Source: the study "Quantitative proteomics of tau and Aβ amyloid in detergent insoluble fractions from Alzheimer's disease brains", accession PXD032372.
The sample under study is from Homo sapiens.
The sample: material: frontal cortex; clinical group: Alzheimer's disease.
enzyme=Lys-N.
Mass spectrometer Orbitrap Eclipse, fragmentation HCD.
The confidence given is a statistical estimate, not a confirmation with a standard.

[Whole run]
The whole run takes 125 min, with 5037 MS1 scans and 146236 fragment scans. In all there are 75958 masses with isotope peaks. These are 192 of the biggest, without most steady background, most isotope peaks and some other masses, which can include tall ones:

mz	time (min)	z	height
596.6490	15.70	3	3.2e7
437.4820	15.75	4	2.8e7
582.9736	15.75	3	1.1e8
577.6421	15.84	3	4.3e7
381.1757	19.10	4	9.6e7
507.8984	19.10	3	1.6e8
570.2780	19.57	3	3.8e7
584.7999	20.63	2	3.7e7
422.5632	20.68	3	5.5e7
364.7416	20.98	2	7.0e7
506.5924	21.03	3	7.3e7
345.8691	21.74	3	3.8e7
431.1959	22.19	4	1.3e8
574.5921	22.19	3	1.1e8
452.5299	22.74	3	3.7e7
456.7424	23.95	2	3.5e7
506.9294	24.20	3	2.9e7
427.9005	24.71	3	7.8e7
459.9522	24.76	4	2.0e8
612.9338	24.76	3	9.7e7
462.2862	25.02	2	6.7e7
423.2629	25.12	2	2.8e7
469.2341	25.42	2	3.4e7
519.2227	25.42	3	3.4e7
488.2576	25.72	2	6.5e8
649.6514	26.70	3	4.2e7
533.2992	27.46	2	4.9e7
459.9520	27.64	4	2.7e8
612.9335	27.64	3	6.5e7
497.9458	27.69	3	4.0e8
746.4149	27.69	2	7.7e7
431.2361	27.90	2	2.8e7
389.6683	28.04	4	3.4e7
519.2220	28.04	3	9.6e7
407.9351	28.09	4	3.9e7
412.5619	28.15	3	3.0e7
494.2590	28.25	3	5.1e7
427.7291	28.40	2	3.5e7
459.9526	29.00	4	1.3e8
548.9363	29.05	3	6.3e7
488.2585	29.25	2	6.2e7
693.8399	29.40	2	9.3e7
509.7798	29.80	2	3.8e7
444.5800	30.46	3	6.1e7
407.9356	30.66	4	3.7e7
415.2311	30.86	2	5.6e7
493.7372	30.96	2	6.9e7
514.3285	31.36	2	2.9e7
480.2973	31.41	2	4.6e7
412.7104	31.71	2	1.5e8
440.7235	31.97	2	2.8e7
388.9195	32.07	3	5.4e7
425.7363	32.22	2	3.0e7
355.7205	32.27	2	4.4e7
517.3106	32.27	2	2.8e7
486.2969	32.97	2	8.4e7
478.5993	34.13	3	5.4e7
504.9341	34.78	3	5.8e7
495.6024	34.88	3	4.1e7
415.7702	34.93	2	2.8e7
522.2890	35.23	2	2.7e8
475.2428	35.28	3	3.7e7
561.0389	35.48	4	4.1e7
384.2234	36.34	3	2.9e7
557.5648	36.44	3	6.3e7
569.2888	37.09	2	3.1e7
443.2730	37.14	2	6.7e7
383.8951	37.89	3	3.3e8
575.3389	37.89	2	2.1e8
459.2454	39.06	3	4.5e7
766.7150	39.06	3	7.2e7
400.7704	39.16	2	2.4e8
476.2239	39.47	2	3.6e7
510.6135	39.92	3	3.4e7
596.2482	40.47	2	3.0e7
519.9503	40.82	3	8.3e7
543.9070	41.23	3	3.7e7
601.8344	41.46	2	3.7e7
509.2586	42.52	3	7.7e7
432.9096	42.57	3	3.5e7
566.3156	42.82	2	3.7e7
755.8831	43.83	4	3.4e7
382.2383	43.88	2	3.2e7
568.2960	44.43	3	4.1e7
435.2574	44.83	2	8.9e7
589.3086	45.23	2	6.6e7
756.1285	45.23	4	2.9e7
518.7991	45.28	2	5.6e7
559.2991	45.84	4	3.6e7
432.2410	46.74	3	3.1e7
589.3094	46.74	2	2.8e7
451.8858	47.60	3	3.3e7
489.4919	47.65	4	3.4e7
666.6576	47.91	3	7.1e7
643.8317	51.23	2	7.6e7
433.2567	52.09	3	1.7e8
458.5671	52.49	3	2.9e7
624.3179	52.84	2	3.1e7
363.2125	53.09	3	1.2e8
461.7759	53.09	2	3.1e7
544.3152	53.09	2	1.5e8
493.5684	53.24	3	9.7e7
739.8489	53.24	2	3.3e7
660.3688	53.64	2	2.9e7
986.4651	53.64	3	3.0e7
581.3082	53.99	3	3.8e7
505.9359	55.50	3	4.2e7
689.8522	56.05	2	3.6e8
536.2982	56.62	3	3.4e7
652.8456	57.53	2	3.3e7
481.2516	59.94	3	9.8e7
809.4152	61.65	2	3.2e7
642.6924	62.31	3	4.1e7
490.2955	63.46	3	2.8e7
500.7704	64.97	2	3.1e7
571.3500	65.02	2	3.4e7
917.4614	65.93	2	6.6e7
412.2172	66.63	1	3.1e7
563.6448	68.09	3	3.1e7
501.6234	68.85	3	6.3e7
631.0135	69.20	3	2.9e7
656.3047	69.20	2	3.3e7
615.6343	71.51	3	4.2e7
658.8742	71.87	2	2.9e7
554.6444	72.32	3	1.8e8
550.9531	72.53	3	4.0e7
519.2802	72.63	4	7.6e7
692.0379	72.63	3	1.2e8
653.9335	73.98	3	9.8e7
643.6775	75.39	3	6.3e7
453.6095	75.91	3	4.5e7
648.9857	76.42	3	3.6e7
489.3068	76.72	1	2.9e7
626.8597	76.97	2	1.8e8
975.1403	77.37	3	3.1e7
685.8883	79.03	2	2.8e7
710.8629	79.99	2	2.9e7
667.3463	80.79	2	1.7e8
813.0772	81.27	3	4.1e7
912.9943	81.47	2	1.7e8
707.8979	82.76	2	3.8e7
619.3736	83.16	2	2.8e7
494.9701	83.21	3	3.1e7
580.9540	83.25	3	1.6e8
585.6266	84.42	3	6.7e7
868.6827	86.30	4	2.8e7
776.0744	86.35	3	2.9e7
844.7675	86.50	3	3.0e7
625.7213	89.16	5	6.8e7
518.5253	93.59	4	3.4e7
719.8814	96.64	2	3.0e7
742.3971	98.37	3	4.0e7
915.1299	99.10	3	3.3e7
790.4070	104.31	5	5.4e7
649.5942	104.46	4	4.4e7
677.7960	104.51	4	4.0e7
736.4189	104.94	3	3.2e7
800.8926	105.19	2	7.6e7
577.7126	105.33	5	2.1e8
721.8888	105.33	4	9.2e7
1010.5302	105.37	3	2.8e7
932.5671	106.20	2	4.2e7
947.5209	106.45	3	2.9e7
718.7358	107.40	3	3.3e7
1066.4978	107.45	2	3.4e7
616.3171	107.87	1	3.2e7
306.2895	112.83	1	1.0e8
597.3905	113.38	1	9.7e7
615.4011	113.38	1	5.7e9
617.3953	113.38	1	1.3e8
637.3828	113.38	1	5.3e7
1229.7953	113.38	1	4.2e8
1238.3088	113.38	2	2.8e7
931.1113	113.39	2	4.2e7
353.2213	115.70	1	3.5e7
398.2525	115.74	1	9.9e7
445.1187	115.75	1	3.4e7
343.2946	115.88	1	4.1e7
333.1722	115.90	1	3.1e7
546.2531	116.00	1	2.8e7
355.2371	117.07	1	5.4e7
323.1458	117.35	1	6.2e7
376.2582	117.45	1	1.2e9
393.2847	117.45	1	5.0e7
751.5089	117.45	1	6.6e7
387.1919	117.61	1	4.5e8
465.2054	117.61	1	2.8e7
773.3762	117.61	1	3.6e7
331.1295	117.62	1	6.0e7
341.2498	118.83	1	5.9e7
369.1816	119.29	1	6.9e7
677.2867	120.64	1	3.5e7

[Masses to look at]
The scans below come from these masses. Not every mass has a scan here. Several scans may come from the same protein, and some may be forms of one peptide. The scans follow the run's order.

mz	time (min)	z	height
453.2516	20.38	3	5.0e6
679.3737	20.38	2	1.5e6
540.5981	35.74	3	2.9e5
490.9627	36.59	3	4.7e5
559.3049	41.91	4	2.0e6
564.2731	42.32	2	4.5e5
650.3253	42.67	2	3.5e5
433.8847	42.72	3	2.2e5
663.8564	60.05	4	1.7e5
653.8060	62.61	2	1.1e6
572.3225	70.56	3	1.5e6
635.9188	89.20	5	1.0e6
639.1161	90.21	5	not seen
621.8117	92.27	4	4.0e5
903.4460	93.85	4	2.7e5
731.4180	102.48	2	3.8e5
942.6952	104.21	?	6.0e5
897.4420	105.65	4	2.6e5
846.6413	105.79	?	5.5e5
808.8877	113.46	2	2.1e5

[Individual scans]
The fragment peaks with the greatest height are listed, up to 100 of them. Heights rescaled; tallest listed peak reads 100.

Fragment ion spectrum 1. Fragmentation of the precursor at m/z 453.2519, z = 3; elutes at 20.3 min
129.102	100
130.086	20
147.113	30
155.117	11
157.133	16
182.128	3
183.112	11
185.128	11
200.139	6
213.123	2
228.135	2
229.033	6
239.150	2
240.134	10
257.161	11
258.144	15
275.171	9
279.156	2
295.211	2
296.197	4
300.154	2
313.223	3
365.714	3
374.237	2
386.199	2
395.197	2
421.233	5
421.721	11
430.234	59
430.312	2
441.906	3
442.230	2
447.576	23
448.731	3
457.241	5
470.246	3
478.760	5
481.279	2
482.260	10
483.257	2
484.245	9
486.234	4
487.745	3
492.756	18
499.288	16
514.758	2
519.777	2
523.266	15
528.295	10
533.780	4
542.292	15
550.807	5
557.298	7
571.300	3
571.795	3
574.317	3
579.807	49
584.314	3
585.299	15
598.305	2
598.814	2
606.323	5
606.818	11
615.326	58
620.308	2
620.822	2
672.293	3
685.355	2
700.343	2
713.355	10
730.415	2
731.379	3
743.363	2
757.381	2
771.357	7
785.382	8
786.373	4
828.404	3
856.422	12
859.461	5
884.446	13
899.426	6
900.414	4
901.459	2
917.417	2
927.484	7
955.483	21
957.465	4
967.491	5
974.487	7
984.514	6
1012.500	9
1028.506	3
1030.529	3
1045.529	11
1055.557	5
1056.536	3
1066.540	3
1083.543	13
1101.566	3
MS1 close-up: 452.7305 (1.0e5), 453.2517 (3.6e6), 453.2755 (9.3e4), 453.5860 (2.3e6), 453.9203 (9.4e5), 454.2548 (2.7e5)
Potential peptides:
  KALADEREAVQK 99%
From: Spectrin beta chain, non-erythrocytic 1 (SPTBN1, Q01082) (or a close relative)
Peak assignments:
129.102,y1-H2O
130.086,y1-NH3
147.113,y1
157.133,AL-CO internal
182.128,b2-H2O
183.112,b2-NH3
185.128,AL internal
200.139,b2
228.135,VQ internal
257.161,y2-H2O
258.144,y2-NH3
275.171,y2
295.211,b3-H2O
296.197,b3-NH3
300.154,LAD internal
313.223,b3
365.714,y6++
374.237,y3
421.233,y7-H2O++
421.721,y7-NH3++
430.234,y7++
447.576,prec-NH3+++
448.731,b8-NH3++
457.241,b8++
481.279,b5-H2O
482.260,b5-NH3
484.245,b9-NH3++
487.745,y8++
492.756,b9++
499.288,b5
514.758,y9-NH3++
523.266,y9++
533.780,b10-NH3++
542.292,b10++
557.298,y5-NH3
571.300,y10-NH3++
574.317,y5
579.807,y10++
606.323,b11++
606.818,y11-NH3++
615.326,y11++
730.415,y6
859.461,y7
957.465,y8-NH3
967.491,b9-NH3
974.487,y8
984.514,b9
1028.506,y9-NH3
1045.529,y9
1066.540,b10-NH3

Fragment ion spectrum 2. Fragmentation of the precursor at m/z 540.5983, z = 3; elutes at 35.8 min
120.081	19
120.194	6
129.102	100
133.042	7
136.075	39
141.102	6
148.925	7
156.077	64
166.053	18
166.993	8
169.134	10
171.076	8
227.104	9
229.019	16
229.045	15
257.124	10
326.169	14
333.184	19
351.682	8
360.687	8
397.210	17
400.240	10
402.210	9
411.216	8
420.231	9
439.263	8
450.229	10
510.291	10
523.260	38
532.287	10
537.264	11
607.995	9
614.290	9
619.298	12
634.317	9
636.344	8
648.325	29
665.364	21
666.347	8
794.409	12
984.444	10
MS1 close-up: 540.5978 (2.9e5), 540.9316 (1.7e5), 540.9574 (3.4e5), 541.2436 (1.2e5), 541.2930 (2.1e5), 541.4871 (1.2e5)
Potential peptides:
  KGAEHITTYTFNTH 90%
From: Centromere protein V (CENPV, Q7Z7K6)
Peak assignments:
120.081,b3-H2O++
136.075,immonium Y
156.077,y1
257.124,y2
360.687,b7-NH3++
523.260,b5
636.344,b6
984.444,y8

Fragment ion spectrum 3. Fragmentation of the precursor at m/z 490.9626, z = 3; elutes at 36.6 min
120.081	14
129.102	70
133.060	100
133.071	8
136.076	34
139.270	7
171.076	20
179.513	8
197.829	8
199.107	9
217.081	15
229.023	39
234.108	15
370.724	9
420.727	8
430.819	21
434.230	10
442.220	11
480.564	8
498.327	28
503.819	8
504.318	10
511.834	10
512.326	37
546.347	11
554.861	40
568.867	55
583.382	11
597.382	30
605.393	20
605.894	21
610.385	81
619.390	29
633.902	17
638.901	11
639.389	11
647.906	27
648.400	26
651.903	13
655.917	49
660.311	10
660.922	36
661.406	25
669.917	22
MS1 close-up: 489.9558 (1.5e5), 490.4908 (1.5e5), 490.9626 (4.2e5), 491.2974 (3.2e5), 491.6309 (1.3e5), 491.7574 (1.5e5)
Potential peptides:
  KVARREIGILTTN 90%
From: Abl interactor 1 (ABI1, Q8IZP0) (or a close relative)
Peak assignments:
133.060,y1
217.081,y2-NH3
234.108,y2
370.724,b6++
503.819,b9-NH3++
504.318,b9-NH3++ isotope
512.326,b9++
568.867,b10++
610.385,b11-H2O++
619.390,b11++
661.406,b12-NH3++
669.917,b12++

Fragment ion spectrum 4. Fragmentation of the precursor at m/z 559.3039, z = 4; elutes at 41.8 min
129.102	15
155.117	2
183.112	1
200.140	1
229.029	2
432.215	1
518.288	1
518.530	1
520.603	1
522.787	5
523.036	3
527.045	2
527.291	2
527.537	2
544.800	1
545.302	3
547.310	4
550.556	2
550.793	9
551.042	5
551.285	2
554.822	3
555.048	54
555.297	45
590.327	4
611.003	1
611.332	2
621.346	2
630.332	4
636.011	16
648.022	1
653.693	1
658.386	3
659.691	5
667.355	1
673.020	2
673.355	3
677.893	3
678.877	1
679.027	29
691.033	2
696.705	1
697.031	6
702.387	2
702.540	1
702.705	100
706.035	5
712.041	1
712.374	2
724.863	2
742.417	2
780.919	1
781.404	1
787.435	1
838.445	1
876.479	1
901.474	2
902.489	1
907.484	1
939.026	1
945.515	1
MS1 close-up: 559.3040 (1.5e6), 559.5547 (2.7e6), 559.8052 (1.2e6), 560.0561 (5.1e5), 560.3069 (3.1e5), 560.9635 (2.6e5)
Potential peptides:
  KAEHERELALRNELIRQE 99%
From: Spectrin beta chain, non-erythrocytic 1 (SPTBN1, Q01082)
Peak assignments:
183.112,b2-NH3
200.140,b2
432.215,y3
527.291,y4-H2O
545.302,y4
547.310,y13+++
555.048,prec-NH3++++
555.297,prec-NH3++++ isotope
590.327,y14+++
621.346,y10++
636.011,y15+++
653.693,b16+++
658.386,y5
677.893,y11++
679.027,y16+++
702.705,y17+++
742.417,y12++
787.435,y6
876.479,y14-NH3++
901.474,y7

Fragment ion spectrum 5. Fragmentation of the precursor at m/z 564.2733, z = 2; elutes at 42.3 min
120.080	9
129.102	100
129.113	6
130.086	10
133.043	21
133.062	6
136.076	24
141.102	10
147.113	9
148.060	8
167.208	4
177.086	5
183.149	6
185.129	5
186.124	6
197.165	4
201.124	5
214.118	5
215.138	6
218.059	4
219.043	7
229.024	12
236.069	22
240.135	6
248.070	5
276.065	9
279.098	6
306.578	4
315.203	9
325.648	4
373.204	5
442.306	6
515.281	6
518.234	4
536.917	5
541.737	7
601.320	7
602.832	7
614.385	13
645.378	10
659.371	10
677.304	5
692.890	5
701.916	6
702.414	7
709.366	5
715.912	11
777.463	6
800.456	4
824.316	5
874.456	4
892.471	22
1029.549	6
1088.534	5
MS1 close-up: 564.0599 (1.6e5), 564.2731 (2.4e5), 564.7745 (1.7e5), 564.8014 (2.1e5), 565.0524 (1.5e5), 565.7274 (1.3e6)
Potential peptides:
  KLTVTAYDC[Carbamidomethyl]G 90%
From: Calsyntenin-1 (CLSTN1, O94985)
Peak assignments:
133.043,immonium C(cam)
136.076,immonium Y
218.059,y2-H2O
236.069,y2
442.306,b4
614.385,b6
777.463,b7
874.456,b8-H2O
892.471,b8

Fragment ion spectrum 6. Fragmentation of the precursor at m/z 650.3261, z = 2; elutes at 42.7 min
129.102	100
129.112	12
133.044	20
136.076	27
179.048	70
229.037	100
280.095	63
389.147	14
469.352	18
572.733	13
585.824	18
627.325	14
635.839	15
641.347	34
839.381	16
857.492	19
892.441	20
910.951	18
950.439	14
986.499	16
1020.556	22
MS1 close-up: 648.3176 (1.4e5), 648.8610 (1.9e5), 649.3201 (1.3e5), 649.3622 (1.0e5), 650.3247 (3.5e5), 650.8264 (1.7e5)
Potential peptides:
  KKVIDC[Carbamidomethyl]LYTC[Carbamidomethyl] 90%
From: Calsyntenin-1 (CLSTN1, O94985)
Peak assignments:
133.044,immonium C(cam)
136.076,immonium Y
179.048,y1
280.095,y2
389.147,IDC[Carbamidomethyl] internal
469.352,b4
857.492,b7
1020.556,b8

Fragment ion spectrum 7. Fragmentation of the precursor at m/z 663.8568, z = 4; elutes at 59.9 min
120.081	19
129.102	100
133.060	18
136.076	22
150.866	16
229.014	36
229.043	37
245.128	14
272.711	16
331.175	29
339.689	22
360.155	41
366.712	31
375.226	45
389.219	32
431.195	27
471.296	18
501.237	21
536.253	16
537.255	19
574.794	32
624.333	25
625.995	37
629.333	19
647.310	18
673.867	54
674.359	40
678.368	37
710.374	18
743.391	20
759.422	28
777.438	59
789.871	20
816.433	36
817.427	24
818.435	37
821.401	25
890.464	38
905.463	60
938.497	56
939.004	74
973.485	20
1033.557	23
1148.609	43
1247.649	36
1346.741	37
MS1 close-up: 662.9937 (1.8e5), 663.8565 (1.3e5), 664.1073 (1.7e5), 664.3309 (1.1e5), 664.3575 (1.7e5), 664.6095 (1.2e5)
Potential peptides:
  KIHGQNVPFDAVVVDKSTGEGVIRS 90%
From: Calsyntenin-1 (CLSTN1, O94985)
Peak assignments:
120.081,immonium F
245.128,y2-NH3
331.175,b6-NH3++
339.689,b6++
360.155,PFD internal
389.219,b7++
431.195,PFDA internal
574.794,y11++
624.333,y12++
625.995,y18+++
629.333,PFDAVV internal
673.867,y13++
678.368,b6
759.422,b7-H2O
777.438,b7
816.433,y16++
818.435,y8
905.463,y9
938.497,y18++
939.004,y18++ isotope
1033.557,y10
1148.609,y11
1247.649,y12
1346.741,y13

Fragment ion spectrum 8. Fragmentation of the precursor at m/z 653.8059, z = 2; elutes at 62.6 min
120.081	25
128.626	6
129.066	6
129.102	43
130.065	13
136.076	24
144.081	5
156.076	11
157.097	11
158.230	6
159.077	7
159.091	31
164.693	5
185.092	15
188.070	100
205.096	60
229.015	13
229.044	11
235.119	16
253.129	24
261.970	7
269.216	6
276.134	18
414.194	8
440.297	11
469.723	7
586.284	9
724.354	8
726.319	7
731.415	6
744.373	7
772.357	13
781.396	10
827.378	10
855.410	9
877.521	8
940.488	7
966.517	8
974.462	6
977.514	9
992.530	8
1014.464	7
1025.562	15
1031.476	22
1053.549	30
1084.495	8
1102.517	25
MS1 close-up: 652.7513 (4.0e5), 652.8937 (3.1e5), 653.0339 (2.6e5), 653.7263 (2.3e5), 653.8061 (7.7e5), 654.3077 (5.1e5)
Potential peptides:
  KAQEEWTTGAW 99%
From: Secretory carrier-associated membrane protein 5 (SCAMP5, Q8TAC9)
Peak assignments:
159.091,immonium W
205.096,y1
276.134,y2
586.284,b5
744.373,a6
772.357,b6
855.410,b7-H2O
974.462,b8
1014.464,b9-NH3
1031.476,b9
1084.495,b10-H2O
1102.517,b10

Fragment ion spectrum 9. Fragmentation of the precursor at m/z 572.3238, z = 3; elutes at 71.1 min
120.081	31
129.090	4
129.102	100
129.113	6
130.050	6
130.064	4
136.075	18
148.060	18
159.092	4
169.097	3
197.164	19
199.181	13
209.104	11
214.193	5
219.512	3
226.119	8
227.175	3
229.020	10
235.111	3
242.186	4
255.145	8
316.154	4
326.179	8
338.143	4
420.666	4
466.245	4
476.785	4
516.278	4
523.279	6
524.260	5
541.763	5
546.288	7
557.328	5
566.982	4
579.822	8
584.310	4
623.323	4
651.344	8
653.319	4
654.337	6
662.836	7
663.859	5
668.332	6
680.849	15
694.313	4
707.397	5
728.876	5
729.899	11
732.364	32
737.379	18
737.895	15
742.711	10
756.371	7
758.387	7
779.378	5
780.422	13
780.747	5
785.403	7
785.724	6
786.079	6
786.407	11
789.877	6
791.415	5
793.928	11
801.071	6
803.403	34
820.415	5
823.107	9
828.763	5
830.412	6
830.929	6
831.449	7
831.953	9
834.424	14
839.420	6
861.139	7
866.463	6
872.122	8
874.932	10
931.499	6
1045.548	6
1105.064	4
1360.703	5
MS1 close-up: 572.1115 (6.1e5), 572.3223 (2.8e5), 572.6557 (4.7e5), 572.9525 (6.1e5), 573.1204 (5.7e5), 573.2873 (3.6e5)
Potential peptides:
  KLISDINKAWERLE 90%
From: Spectrin beta chain, non-erythrocytic 1 (SPTBN1, Q01082)
Peak assignments:
129.113,immonium R
130.050,y1-H2O
148.060,y1
159.092,immonium W
214.193,a2
242.186,b2
466.245,y7++
523.279,y8++
546.288,y4
557.328,b5
579.822,y9++
680.849,y11++
728.876,y12-NH3++
732.364,y5
737.379,y12++
785.403,y6-H2O
793.928,y13++
803.403,y6
931.499,y7
1045.548,y8
1360.703,y11

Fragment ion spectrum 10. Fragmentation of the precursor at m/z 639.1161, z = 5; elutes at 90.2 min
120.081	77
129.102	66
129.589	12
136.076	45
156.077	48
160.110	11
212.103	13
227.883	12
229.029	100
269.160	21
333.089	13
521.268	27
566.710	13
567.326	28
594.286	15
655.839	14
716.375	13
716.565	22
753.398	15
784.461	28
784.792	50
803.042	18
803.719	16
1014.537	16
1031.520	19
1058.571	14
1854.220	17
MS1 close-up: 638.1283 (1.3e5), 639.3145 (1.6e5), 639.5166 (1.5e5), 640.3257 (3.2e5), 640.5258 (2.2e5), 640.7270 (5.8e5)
Potential peptides:
  KTAGYPNVNIHNFTTSWRDGM[Oxidation]AFNALIH 60%
From: Spectrin beta chain, non-erythrocytic 1 (SPTBN1, Q01082), if the peptide is right
Peak assignments:
120.081,immonium F
136.076,immonium Y
156.077,y1
269.160,y2
521.268,b5
567.326,y5
803.042,b21+++
1058.571,b10

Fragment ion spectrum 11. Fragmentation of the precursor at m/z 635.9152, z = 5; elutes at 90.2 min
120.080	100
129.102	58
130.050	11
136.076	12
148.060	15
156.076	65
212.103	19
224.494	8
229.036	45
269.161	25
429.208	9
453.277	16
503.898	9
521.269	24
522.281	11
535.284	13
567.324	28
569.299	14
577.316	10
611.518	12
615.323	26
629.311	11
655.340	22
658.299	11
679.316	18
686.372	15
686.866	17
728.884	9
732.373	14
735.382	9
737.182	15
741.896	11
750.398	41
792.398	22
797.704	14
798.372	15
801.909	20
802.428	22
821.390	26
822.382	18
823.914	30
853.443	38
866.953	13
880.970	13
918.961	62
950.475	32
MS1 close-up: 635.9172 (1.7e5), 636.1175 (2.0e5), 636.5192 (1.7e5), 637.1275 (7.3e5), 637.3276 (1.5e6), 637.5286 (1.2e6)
Potential peptides:
  KTAGYPNVNIHNFTTSWRDGMAFNALIH 90%
From: Spectrin beta chain, non-erythrocytic 1 (SPTBN1, Q01082)
Peak assignments:
120.080,immonium F
136.076,immonium Y
156.076,y1
269.161,y2
453.277,y4
521.269,b5
567.324,y5
655.340,b12++
728.884,b13++
732.373,b7
797.704,b21+++
821.390,b22+++

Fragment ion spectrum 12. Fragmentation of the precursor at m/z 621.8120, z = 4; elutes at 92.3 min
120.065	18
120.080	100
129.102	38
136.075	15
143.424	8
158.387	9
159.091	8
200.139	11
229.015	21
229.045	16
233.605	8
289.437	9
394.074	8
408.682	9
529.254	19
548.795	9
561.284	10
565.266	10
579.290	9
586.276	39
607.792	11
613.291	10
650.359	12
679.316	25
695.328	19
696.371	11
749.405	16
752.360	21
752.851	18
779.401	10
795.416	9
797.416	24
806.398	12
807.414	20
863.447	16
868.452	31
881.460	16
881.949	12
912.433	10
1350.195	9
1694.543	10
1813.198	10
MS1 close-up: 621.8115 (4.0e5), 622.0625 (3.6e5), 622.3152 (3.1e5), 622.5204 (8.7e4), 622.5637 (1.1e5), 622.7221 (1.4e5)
Potential peptides:
  KSN[Deamidated]AHYNLQNAFNLAEQHLGLT 45%
  KSNAHYN[Deamidated]LQNAFNLAEQHLGLT 40%
Positional isomers that this scan does not fully resolve.
From: Spectrin beta chain, non-erythrocytic 1 (SPTBN1, Q01082)
Peak assignments, assuming the first:
120.065,y1
120.080,immonium F
136.075,immonium Y
408.682,b7++
529.254,b9++
586.276,b10++
613.291,b11-NH3++
650.359,y6-H2O
695.328,b12++
752.360,b13++
779.401,y7-H2O
797.416,y7
868.452,y8

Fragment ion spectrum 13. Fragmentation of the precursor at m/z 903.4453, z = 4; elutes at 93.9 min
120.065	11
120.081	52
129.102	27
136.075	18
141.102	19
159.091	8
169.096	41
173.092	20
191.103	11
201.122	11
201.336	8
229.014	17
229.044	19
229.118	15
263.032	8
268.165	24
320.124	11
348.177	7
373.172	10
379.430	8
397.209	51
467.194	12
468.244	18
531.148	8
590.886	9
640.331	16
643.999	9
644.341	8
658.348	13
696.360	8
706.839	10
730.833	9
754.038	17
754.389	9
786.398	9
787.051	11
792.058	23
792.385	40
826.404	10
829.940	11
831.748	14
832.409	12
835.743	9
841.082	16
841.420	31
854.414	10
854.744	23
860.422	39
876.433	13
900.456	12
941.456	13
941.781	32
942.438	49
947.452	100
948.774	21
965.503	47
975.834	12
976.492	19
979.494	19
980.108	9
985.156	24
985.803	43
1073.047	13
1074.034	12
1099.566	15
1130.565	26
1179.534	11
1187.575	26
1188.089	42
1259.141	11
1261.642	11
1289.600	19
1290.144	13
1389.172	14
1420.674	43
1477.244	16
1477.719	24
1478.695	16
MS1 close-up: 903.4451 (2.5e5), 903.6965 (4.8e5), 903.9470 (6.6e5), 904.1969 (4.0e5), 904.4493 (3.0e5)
Potential peptides:
  KAAM[Oxidation]RETWLSENQRLVSQDNFGFDLPAVEAAT 90%
From: Spectrin beta chain, non-erythrocytic 1 (SPTBN1, Q01082)
Peak assignments:
120.065,y1
120.081,immonium F
159.091,immonium W
173.092,y2-H2O
191.103,y2
268.165,PAV internal
320.124,GFD internal
373.172,y4-H2O
397.209,DLPA internal
467.194,FGFD internal
468.244,PAVEA internal
640.331,y7-H2O
643.999,b16+++
658.348,y7
754.038,b19+++
786.398,b7-H2O
792.058,b20+++
841.082,b21+++
841.420,b21+++ isotope
947.452,b24+++
965.503,b16++
985.156,b25+++
1073.047,b18++
1130.565,b19++
1187.575,b20++
1420.674,b24++

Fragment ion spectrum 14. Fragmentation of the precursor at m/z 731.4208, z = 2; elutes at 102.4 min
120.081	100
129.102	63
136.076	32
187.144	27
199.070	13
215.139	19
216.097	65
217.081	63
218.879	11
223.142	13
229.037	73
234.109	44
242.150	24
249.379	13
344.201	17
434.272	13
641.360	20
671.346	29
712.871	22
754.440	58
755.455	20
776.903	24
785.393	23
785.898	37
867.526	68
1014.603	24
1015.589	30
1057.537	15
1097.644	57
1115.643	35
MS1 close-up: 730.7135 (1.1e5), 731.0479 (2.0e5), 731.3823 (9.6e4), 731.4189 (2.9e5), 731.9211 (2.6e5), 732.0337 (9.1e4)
Potential peptides:
  KGNLEVLLFTIQS 99%
From: Spectrin beta chain, non-erythrocytic 1 (SPTBN1, Q01082) (or a close relative)
Peak assignments:
120.081,immonium F
187.144,TI-CO internal
215.139,TI internal
216.097,y2-H2O
217.081,y2-NH3
234.109,y2
242.150,IQ internal
434.272,b8++
641.360,b6
754.440,b7
867.526,b8
1014.603,b9
1097.644,b10-H2O
1115.643,b10

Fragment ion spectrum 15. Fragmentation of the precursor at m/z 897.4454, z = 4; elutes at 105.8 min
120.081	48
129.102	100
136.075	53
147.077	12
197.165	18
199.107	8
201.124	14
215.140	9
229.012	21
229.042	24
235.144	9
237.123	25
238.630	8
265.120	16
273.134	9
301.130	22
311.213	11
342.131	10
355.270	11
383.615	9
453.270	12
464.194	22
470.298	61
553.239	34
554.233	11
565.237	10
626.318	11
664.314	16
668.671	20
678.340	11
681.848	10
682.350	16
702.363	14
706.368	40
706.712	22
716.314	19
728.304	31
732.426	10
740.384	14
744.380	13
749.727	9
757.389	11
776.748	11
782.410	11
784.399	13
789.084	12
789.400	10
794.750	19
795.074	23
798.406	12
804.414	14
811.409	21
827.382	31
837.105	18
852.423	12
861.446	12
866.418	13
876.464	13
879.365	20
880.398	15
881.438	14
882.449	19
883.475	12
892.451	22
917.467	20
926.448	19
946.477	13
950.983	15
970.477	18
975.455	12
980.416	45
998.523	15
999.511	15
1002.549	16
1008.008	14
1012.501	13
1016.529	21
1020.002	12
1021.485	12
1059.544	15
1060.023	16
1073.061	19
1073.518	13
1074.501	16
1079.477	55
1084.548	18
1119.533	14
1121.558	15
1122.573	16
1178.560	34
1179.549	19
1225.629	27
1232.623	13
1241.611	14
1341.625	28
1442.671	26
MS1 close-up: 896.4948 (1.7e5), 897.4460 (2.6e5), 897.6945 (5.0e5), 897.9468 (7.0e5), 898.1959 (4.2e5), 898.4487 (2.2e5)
Potential peptides:
  KLLDPEDISVDHPDEKSIITYVVTYYHYFS 99%
From: Spectrin beta chain, non-erythrocytic 1 (SPTBN1, Q01082)
Peak assignments:
120.081,immonium F
136.075,immonium Y
342.131,DPE internal
355.270,b3
453.270,b4-NH3
464.194,YYH internal
470.298,b4
553.239,y4
681.848,b12++
682.350,b12++ isotope
716.314,y5
811.409,b7
852.423,b15++
879.365,y6
950.983,b17-H2O++
980.416,y7
1008.008,b18-NH3++
1016.529,b18++
1073.061,b19++
1079.477,y8
1178.560,y9
1225.629,b11
1341.625,y10
1442.671,y11

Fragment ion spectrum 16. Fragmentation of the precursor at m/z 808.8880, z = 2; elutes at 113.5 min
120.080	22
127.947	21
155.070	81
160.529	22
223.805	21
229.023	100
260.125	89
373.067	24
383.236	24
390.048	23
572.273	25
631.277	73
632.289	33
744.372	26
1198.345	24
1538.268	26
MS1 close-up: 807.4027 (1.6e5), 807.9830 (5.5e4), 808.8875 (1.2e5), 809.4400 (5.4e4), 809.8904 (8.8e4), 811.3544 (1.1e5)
Potential peptides:
  [Acetyl]-AELQM[Oxidation]LLEEEIPSG 60%
From: Abl interactor 1 (ABI1, Q8IZP0), if the peptide is right
Peak assignments:
260.125,y3
631.277,b5
744.372,b6

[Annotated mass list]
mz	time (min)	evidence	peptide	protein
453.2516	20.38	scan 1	KALADEREAVQK	SPTBN1 (or a close relative)
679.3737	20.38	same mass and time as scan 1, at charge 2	KALADEREAVQK	SPTBN1 (or a close relative)
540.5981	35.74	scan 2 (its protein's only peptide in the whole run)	KGAEHITTYTFNTH	CENPV (rests on one peptide)
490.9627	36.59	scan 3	KVARREIGILTTN	ABI1 (or a close relative)
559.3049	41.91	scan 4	KAEHERELALRNELIRQE	SPTBN1
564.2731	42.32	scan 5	KLTVTAYDC[Carbamidomethyl]G	CLSTN1
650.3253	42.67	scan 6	KKVIDC[Carbamidomethyl]LYTC[Carbamidomethyl]	CLSTN1
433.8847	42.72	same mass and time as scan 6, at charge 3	KKVIDC[Carbamidomethyl]LYTC[Carbamidomethyl]	CLSTN1
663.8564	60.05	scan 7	KIHGQNVPFDAVVVDKSTGEGVIRS	CLSTN1
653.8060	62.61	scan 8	KAQEEWTTGAW	SCAMP5
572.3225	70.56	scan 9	KLISDINKAWERLE	SPTBN1
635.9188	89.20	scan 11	KTAGYPNVNIHNFTTSWRDGMAFNALIH	SPTBN1
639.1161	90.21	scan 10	KTAGYPNVNIHNFTTSWRDGM[Oxidation]AFNALIH (uncertain)	SPTBN1, if the peptide is right
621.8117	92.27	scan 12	KSN[Deamidated]AHYNLQNAFNLAEQHLGLT (site uncertain)	SPTBN1
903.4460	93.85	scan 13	KAAM[Oxidation]RETWLSENQRLVSQDNFGFDLPAVEAAT	SPTBN1
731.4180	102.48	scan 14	KGNLEVLLFTIQS	SPTBN1 (or a close relative)
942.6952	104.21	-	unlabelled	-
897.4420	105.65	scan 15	KLLDPEDISVDHPDEKSIITYVVTYYHYFS	SPTBN1
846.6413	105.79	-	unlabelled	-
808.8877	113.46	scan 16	[Acetyl]-AELQM[Oxidation]LLEEEIPSG (uncertain)	ABI1, if the peptide is right

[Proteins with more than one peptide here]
- Scans 1, 4, 9, 11, 12, 13, 14 and 15: 8 peptides of Spectrin beta chain, non-erythrocytic 1 (SPTBN1, Q01082). These scans cover residues 46-57, 186-213, 227-278, 359-371, 387-418 and 430-461 of its 2364 residues. 2 of the peptides could also come from a close relative. Scan 10 may belong here too.
- Scans 5, 6 and 7: 3 peptides of Calsyntenin-1 (CLSTN1, O94985). These scans cover residues 88-112, 234-243 and 552-561 of its 981 residues.